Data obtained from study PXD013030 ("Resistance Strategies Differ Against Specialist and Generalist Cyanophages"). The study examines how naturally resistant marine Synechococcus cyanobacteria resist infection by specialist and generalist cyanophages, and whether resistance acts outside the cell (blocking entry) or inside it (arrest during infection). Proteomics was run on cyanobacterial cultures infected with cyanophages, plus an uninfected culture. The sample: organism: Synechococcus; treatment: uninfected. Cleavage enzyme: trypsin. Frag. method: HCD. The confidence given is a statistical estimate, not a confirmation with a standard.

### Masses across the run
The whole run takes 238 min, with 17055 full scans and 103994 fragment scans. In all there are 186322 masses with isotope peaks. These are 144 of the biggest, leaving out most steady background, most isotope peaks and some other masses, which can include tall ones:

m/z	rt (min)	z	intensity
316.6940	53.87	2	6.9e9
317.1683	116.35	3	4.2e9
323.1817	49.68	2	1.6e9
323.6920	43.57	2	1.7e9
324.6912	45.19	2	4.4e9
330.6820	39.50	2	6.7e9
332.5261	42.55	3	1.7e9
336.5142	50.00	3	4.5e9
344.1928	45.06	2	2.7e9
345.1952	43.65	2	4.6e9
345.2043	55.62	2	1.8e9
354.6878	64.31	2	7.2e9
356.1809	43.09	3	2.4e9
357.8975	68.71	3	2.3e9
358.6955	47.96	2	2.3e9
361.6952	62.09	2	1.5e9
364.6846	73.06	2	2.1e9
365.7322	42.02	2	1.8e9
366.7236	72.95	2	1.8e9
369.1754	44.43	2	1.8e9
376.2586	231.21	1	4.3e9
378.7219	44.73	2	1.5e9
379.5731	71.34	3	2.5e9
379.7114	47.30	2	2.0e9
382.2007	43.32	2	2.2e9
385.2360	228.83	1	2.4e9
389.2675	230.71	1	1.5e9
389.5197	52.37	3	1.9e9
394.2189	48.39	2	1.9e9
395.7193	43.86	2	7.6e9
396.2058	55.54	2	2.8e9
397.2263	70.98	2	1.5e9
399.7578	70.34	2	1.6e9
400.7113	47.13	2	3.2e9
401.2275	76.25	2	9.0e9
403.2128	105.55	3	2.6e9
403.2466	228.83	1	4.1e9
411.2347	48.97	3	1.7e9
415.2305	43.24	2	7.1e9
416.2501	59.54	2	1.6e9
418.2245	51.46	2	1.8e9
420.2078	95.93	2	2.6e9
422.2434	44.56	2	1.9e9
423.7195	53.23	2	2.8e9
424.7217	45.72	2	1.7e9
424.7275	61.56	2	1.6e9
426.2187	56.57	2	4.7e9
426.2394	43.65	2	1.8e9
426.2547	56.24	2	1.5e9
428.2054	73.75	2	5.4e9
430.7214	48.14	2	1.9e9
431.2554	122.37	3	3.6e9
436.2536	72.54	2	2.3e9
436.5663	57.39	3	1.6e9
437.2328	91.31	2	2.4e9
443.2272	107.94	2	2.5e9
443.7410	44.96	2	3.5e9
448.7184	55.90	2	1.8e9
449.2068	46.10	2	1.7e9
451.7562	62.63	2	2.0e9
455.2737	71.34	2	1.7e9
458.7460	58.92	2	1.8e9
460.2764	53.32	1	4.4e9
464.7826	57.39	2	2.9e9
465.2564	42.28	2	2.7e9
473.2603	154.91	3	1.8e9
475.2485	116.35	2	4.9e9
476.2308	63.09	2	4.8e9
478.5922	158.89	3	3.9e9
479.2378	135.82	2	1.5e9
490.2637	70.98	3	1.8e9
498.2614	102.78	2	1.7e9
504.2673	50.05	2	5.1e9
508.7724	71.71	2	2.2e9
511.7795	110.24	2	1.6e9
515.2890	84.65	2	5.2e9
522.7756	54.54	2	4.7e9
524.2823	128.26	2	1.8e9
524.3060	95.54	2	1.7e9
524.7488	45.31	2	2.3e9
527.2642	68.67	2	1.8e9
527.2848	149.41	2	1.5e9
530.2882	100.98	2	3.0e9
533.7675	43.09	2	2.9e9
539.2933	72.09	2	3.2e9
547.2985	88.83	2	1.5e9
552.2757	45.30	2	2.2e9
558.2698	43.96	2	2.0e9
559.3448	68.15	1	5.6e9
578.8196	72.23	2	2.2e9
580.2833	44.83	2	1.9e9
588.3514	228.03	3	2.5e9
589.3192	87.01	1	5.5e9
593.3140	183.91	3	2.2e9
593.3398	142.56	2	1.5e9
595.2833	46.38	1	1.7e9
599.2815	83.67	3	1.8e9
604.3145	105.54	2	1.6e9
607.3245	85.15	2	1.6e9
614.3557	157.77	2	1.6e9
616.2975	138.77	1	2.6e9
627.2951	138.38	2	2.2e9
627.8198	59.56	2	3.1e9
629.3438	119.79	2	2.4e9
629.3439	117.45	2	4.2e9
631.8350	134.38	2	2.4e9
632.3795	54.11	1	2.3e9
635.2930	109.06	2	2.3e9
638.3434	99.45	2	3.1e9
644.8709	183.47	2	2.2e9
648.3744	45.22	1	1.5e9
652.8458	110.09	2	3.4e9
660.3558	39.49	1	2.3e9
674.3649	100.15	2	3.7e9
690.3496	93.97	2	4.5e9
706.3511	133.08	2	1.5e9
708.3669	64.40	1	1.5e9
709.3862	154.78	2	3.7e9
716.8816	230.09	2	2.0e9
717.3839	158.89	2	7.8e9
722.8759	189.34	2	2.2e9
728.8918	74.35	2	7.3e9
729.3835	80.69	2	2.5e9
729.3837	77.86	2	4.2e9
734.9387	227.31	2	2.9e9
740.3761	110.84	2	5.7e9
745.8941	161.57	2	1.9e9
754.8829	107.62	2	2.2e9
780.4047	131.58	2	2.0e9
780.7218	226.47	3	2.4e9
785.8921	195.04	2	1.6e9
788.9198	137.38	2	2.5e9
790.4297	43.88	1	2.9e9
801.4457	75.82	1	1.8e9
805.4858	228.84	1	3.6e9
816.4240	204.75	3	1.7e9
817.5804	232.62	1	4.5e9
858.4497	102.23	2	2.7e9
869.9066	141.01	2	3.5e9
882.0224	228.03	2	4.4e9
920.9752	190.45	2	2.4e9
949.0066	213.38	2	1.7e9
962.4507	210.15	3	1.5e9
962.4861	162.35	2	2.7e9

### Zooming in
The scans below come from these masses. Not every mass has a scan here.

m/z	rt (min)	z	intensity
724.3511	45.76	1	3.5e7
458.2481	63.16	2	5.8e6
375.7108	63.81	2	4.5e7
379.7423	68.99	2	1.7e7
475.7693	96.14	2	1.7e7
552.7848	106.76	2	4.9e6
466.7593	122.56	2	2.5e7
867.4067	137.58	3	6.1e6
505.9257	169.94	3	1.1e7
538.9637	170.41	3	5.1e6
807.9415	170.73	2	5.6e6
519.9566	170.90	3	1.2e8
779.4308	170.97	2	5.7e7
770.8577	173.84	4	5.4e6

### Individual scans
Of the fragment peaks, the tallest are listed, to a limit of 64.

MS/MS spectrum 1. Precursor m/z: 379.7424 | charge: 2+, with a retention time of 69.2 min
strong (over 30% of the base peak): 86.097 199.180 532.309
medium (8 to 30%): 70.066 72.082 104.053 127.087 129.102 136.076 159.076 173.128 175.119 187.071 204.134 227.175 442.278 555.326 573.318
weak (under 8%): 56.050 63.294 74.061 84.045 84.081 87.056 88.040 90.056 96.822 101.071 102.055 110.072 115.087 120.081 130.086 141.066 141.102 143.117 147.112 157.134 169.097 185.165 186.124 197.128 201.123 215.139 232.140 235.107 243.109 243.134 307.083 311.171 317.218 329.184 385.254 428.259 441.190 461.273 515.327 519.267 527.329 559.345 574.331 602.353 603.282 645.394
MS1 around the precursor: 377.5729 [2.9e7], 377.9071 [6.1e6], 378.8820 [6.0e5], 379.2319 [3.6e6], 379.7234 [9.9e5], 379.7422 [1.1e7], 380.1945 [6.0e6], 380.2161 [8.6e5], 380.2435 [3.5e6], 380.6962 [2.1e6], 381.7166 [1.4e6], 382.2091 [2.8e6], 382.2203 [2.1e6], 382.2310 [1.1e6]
Matches: {"LLAGSIGK": "99%"}
Peaks accounted for:
* 86.097 = immonium L/I
* 199.180 = a(2)+
* 532.309 = y(6)+
* 129.102 = y(1)-H2O+
* 204.134 = y(2)+
* 227.175 = b(2)+
* 645.394 = y(7)+
* 317.218 = y(3)+
* 84.081 = immonium K-NH3
* 461.273 = y(5)+
* 147.112 = y(1)+
* 130.086 = y(1)-NH3+
* 186.124 = y(2)-H2O+
* 329.184 = int(LAGS)

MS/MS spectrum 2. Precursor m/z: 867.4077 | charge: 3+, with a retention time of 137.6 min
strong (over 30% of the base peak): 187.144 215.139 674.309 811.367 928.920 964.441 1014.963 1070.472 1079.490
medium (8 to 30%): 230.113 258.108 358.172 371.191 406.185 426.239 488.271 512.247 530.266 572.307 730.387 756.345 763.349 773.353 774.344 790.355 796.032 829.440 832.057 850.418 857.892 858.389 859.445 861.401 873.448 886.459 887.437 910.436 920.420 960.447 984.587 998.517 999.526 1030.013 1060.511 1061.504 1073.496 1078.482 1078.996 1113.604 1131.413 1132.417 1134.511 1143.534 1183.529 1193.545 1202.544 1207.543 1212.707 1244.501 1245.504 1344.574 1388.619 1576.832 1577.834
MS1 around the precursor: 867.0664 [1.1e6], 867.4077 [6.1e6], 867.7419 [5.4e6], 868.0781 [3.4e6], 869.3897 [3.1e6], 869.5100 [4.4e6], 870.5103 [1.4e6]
Matches: {"TLTQQTAPYAHWEYVHPETGDR": "99%"}
Peaks accounted for:
* 928.920 = y(15)++
* 674.309 = y(6)+
* 1014.963 = y(17)++
* 187.144 = a(2)+
* 964.441 = y(16)++
* 1079.490 = y(18)++ isotope
* 215.139 = b(2)+
* 1070.472 = y(18)-NH3++
* 811.367 = y(7)+
* 230.113 = int(TQ)
* 1193.545 = y(20)++
* 1078.996 = y(18)++
* 796.032 = y(20)+++
* 1202.544 = y(10)+
* 763.349 = y(12)++
* 1134.511 = y(19)-NH3++
* 1388.619 = y(11)+
* 790.355 = y(13)-NH3++
* 358.172 = int(TQQ)
* 861.401 = precursor-H2O+++
* 1073.496 = y(9)+
* 910.436 = y(8)+
* 406.185 = y(7)++
* 426.239 = b(4)-H2O+
* 572.307 = b(5)+

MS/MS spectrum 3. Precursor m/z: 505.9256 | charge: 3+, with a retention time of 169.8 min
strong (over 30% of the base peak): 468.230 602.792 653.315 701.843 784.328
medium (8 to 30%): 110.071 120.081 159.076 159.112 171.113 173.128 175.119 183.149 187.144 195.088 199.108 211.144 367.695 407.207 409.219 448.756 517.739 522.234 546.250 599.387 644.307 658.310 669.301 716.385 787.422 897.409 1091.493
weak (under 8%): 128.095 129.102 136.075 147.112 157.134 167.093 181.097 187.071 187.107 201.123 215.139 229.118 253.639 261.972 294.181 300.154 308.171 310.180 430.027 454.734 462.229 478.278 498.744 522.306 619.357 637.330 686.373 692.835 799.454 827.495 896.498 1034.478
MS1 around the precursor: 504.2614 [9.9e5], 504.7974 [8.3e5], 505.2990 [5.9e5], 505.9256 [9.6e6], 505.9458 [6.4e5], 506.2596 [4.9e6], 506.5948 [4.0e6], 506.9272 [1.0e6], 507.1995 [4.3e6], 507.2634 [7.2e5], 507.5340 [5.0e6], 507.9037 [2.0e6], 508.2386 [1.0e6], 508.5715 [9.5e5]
Matches: {"LPTLGHIDFDTMR": "99%"}
Peaks accounted for:
* 468.230 = y(12)+++
* 653.315 = y(11)++
* 701.843 = y(12)++
* 784.328 = y(6)+
* 602.792 = y(10)++
* 546.250 = y(9)++
* 897.409 = y(7)+
* 669.301 = y(5)+
* 183.149 = a(2)+
* 407.207 = y(3)+
* 517.739 = y(8)++
* 211.144 = b(2)+
* 120.081 = immonium F
* 1091.493 = y(9)+
* 175.119 = y(1)+
* 171.113 = int(LG)
* 199.108 = int(PT)
* 110.071 = immonium H
* 522.234 = y(4)+
* 187.144 = int(TL-CO)
* 409.219 = int(TLGH)
* 195.088 = int(GH)
* 644.307 = y(11)-H2O++
* 692.835 = y(12)-H2O++
* 619.357 = b(6)+
* 308.171 = int(LGH)
* 310.180 = b(6)++
* 181.097 = int(PT-H2O)
* 201.123 = int(ID-CO)
* 1034.478 = y(8)+
* 215.139 = int(TL)
* 229.118 = int(ID)
* 294.181 = b(3)-H2O+
* 167.093 = int(GH-CO)

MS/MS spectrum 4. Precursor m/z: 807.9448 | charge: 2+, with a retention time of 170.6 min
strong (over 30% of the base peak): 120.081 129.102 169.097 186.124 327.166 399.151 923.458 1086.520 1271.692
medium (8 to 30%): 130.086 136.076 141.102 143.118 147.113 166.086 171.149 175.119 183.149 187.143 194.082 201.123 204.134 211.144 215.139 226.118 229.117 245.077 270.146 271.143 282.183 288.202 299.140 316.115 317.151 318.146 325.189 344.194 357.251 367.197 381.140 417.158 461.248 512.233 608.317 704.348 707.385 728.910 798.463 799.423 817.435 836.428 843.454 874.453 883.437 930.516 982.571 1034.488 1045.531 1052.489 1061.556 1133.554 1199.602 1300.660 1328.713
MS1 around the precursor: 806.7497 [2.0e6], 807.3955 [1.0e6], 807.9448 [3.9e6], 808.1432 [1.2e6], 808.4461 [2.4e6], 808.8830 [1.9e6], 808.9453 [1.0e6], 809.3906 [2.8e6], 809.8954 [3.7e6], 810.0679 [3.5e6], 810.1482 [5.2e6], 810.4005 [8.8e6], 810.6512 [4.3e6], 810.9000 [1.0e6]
Matches: {"TGK[Carbamidomethyl]PLMIIAEDIEK": "45%", "[Carbamidomethyl]-TGKPLMIIAEDIEK": "25%", "something else": "30%"}
Fragments explained for the leading candidate:
* 1271.692 = y(11)+
* 327.166 = b(3)-NH3+
* 129.102 = y(1)-H2O+
* 344.194 = b(3)+
* 147.113 = y(1)+
* 817.435 = y(7)+
* 728.910 = y(12)++
* 704.348 = y(6)+
* 930.516 = y(8)+
* 799.423 = precursor-NH3++
* 1061.556 = y(9)+
* 130.086 = y(1)-NH3+
* 798.463 = b(7)+
* 316.115 = int(AED)
* 982.571 = b(9)+

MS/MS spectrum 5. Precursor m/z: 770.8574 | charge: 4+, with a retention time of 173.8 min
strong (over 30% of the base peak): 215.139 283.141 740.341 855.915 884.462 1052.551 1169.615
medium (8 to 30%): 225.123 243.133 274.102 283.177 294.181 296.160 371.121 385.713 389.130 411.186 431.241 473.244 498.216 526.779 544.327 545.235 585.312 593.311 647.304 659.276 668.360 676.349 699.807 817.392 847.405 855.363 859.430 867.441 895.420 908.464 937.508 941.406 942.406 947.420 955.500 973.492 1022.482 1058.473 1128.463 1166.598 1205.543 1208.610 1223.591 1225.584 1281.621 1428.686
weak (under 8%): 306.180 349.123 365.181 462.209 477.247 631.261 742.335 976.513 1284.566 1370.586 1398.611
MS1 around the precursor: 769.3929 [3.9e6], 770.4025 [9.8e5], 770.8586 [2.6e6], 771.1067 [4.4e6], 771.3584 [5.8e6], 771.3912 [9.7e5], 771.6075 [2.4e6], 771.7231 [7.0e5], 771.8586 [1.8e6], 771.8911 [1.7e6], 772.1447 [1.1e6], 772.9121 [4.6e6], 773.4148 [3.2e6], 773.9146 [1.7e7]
Matches: {"EIADSDPGKYFM[Oxidation]PGQFDNPANPEIHFK": "99%"}
Peaks accounted for:
* 215.139 = a(2)+
* 884.462 = y(7)+
* 740.341 = int(PGKYFM[Oxidation])
* 1052.551 = y(9)+
* 855.915 = y(15)++
* 283.141 = int(PGQ)
* 545.235 = int(PGQFD)
* 659.276 = int(PGQFDN)
* 243.133 = b(2)+
* 526.779 = y(9)++
* 431.241 = y(3)+
* 411.186 = b(4)-H2O+
* 817.392 = y(21)+++
* 955.500 = y(8)+
* 1166.598 = y(10)+
* 389.130 = int(ADSD)
* 1058.473 = b(10)-H2O+
* 283.177 = int(PGK)
* 1281.621 = y(11)+
* 296.160 = b(3)-H2O+
* 385.713 = y(6)++
* 294.181 = y(2)+
* 847.405 = y(15)-NH3++
* 544.327 = y(4)+
* 867.441 = y(7)-NH3+
* 1428.686 = y(12)+
* 274.102 = int(ADS)
* 1225.584 = y(21)++
* 1205.543 = b(11)-H2O+
* 895.420 = b(9)-H2O+
* 498.216 = b(5)-H2O+
* 593.311 = int(PGKYF)
* 1370.586 = b(12)+
* 631.261 = b(6)+
* 477.247 = int(PEIH)

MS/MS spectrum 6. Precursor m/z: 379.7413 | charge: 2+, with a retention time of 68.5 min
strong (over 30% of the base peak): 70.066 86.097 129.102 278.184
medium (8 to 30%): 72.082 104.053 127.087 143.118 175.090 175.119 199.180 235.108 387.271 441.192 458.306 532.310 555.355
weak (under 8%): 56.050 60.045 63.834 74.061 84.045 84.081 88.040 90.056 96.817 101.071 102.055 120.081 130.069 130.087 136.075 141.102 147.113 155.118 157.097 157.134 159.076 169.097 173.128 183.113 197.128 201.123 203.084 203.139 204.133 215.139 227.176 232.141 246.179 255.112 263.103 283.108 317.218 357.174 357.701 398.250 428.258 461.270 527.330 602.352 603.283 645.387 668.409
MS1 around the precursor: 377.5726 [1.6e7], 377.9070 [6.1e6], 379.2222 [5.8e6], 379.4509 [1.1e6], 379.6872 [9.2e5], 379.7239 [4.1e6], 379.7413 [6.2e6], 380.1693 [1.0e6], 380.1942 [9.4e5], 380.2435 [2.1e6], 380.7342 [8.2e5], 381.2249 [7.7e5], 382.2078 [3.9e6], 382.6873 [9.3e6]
The same precursor as scan 1. The peaks in common include scan 1's b(2)+, y(1)+, y(2)+, y(3)+, y(5)+, y(6)+ and y(7)+.
Matches: {"LLAGSIGK": "99%"}
Peaks accounted for:
* 86.097 = immonium L/I
* 129.102 = y(1)-H2O+
* 199.180 = a(2)+
* 532.310 = y(6)+
* 555.355 = b(6)+
* 84.081 = immonium K-NH3
* 204.133 = y(2)+
* 227.176 = b(2)+
* 147.113 = y(1)+
* 461.270 = y(5)+
* 645.387 = y(7)+
* 317.218 = y(3)+
* 60.045 = immonium S
* 130.087 = y(1)-NH3+

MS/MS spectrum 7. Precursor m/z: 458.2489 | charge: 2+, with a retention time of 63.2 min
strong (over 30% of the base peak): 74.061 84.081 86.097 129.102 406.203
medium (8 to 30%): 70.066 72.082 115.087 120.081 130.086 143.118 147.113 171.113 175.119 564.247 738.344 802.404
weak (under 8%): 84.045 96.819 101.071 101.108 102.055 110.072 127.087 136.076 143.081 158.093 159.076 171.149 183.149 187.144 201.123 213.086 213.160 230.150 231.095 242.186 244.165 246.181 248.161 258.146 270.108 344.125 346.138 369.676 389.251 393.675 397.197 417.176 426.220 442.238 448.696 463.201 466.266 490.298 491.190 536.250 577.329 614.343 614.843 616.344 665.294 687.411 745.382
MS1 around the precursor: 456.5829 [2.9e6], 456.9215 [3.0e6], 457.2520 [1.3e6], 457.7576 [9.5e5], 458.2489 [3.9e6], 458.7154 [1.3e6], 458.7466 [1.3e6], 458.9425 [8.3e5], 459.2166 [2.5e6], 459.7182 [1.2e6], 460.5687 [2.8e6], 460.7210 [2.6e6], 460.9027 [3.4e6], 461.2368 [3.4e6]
Matches: {"IGEN[Deamidated]VQVR": "40%", "IGENVQ[Deamidated]VR": "15%", "something else": "45%"}
Fragments explained for the leading candidate:
* 86.097 = immonium L/I
* 72.082 = immonium V
* 175.119 = y(1)+
* 143.118 = a(2)+
* 802.404 = y(7)+
* 171.113 = b(2)+
* 101.071 = immonium Q
* 616.344 = y(5)+
* 84.045 = immonium E-H2O
* 102.055 = immonium E
* 745.382 = y(6)+
* 158.093 = y(1)-NH3+

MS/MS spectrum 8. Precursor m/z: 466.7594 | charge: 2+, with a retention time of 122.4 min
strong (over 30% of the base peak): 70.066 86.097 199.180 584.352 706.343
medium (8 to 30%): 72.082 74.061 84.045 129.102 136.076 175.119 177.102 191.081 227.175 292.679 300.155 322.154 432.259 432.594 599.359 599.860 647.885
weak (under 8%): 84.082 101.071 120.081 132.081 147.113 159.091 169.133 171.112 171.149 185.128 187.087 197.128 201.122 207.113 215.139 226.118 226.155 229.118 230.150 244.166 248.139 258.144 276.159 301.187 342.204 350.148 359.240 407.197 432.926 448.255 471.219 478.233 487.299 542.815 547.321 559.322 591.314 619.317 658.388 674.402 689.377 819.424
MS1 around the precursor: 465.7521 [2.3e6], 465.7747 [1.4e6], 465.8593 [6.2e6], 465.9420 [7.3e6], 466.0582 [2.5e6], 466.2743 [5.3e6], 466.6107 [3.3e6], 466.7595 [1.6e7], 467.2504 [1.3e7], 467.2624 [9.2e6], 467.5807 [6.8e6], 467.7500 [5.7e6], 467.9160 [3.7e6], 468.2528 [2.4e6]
Matches: {"LLDLAMEK": "99%"}
Peaks accounted for:
* 86.097 = immonium L/I
* 199.180 = a(2)+
* 706.343 = y(6)+
* 227.175 = b(2)+
* 84.045 = immonium E-H2O
* 300.155 = int(DLA)
* 129.102 = y(1)-H2O+
* 819.424 = y(7)+
* 591.314 = y(5)+
* 407.197 = y(3)+
* 84.082 = immonium K-NH3
* 258.144 = y(2)-H2O+
* 147.113 = y(1)+
* 478.233 = y(4)+
* 276.159 = y(2)+
* 342.204 = b(3)+

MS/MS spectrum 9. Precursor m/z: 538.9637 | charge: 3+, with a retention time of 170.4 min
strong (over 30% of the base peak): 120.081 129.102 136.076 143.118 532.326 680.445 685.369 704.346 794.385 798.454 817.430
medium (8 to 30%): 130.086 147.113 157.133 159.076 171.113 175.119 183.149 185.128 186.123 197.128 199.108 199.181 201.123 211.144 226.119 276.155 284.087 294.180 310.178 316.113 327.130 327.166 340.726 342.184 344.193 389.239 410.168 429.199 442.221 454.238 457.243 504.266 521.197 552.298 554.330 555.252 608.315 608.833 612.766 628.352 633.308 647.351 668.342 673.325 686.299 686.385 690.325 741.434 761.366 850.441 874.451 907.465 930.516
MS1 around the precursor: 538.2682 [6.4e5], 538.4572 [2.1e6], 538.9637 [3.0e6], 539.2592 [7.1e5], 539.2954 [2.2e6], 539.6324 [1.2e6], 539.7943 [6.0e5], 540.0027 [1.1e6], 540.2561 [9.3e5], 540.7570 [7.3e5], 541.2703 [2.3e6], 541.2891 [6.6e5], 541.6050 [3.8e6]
Matches: {"[Carbamidomethyl]-TGKPLMIIAEDIEK": "55%", "TGK[Carbamidomethyl]PLMIIAEDIEK": "15%", "something else": "30%"}
Fragments explained for the leading candidate:
* 704.346 = y(6)+
* 685.369 = b(6)+
* 817.430 = y(7)+
* 798.454 = b(7)+
* 129.102 = y(1)-H2O+
* 554.330 = b(5)+
* 633.308 = y(5)+
* 147.113 = y(1)+
* 429.199 = int(IAED)
* 504.266 = y(4)+
* 668.342 = b(6)-NH3+
* 316.113 = int(AED)
* 130.086 = y(1)-NH3+
* 327.166 = b(3)-NH3+
* 276.155 = y(2)+
* 389.239 = y(3)+
* 342.184 = int(PLM)
* 159.076 = b(1)+
* 344.193 = b(3)+
* 930.516 = y(8)+
* 457.243 = y(8)-NH3++

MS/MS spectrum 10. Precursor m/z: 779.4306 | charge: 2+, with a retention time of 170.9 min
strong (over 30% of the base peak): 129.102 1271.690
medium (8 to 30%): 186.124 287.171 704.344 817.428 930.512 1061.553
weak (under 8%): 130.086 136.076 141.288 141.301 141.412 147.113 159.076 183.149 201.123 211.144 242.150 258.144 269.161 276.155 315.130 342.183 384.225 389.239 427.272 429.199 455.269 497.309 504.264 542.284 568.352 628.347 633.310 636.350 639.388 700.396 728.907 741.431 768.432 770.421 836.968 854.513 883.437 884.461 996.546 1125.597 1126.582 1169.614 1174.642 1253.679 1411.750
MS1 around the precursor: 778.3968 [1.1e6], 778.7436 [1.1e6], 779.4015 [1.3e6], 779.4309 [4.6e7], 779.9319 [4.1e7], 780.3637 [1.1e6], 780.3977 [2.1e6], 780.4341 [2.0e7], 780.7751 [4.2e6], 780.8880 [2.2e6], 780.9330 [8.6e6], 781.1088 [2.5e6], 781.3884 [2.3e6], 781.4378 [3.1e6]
Matches: {"TGKPLMIIAEDIEK": "99%"}
Peaks accounted for:
* 129.102 = y(1)-H2O+
* 1271.690 = y(11)+
* 186.124 = int(GK)
* 287.171 = b(3)+
* 817.428 = y(7)+
* 930.512 = y(8)+
* 1061.553 = y(9)+
* 704.344 = y(6)+
* 700.396 = y(12)++
* 211.144 = int(PL)
* 741.431 = b(7)+
* 636.350 = y(11)++
* 342.183 = int(PLM)
* 147.113 = y(1)+
* 628.347 = b(6)+
* 497.309 = b(5)+
* 504.264 = y(4)+
* 455.269 = int(PLMI)
* 633.310 = y(5)+
* 389.239 = y(3)+
* 276.155 = y(2)+
* 183.149 = int(PL-CO)
* 269.161 = b(3)-H2O+
* 854.513 = b(8)+
* 1169.614 = b(11)+
* 1174.642 = y(10)+
* 568.352 = int(PLMII)
* 384.225 = b(4)+
* 258.144 = y(2)-H2O+
* 639.388 = int(PLMIIA)
* 130.086 = y(1)-NH3+
* 1411.750 = b(13)+
* 429.199 = int(IAED)
* 770.421 = precursor-H2O++
* 1253.679 = y(11)-H2O+
* 728.907 = y(13)++
* 159.076 = b(2)+

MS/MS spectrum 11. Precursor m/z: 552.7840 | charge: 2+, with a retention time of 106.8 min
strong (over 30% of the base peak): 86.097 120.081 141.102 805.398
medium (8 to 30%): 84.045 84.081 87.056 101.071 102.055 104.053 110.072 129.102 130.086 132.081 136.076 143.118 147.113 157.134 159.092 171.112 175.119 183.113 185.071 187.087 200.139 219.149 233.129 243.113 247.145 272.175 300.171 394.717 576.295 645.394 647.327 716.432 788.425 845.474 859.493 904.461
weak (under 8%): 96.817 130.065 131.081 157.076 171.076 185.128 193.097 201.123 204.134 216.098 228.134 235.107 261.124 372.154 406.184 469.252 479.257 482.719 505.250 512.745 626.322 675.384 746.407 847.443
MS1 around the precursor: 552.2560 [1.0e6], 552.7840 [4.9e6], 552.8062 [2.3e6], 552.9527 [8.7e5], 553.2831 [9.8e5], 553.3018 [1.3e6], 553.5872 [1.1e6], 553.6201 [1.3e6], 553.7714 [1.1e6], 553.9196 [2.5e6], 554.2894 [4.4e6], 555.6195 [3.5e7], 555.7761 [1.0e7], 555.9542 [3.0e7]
Matches: {"LWGTAAVAC[Carbamidomethyl]R": "99%"}
Peaks accounted for:
* 86.097 = immonium L/I
* 805.398 = y(8)+
* 175.119 = y(1)+
* 272.175 = a(2)+
* 300.171 = b(2)+
* 576.295 = y(5)+
* 647.327 = y(6)+
* 159.092 = immonium W
* 406.184 = y(3)+
* 505.250 = y(4)+

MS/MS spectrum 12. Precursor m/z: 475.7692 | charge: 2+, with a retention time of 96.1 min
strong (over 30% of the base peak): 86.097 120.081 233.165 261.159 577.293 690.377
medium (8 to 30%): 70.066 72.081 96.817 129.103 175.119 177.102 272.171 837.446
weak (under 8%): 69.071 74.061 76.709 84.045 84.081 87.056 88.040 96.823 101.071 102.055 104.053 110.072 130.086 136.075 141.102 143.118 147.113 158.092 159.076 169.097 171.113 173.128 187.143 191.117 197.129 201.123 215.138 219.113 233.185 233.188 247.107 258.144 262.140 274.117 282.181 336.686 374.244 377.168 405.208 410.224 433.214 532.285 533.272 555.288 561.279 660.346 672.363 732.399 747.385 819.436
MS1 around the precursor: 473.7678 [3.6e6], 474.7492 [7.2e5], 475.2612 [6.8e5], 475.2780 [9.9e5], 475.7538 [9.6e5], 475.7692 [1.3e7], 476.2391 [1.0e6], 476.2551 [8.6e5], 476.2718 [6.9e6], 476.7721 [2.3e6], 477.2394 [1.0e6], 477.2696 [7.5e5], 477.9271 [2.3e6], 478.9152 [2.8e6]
Matches: {"IFLTATER": "98%"}
Peaks accounted for:
* 86.097 = immonium L/I
* 233.165 = a(2)+
* 690.377 = y(6)+
* 120.081 = immonium F
* 577.293 = y(5)+
* 261.159 = b(2)+
* 175.119 = y(1)+
* 837.446 = y(7)+
* 84.045 = immonium E-H2O
* 74.061 = immonium T
* 672.363 = y(6)-H2O+
* 405.208 = y(3)+
* 215.138 = int(LT)
* 410.224 = y(7)-H2O++
* 102.055 = immonium E
* 158.092 = y(1)-NH3+
* 187.143 = int(LT-CO)
* 819.436 = y(7)-H2O+
* 374.244 = b(3)+
* 336.686 = y(6)-H2O++
* 197.129 = int(LT-H2O)

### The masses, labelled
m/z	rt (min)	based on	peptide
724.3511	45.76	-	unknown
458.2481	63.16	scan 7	IGEN[Deamidated]VQVR (only a guess)
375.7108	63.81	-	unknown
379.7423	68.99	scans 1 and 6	LLAGSIGK
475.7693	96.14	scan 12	IFLTATER
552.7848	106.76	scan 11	LWGTAAVAC[Carbamidomethyl]R
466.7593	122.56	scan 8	LLDLAMEK
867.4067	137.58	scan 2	TLTQQTAPYAHWEYVHPETGDR
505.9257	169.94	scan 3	LPTLGHIDFDTMR
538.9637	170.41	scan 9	[Carbamidomethyl]-TGKPLMIIAEDIEK (uncertain)
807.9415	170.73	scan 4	TGK[Carbamidomethyl]PLMIIAEDIEK (only a guess)
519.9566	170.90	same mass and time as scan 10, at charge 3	TGKPLMIIAEDIEK
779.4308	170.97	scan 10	TGKPLMIIAEDIEK
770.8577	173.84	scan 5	EIADSDPGKYFM[Oxidation]PGQFDNPANPEIHFK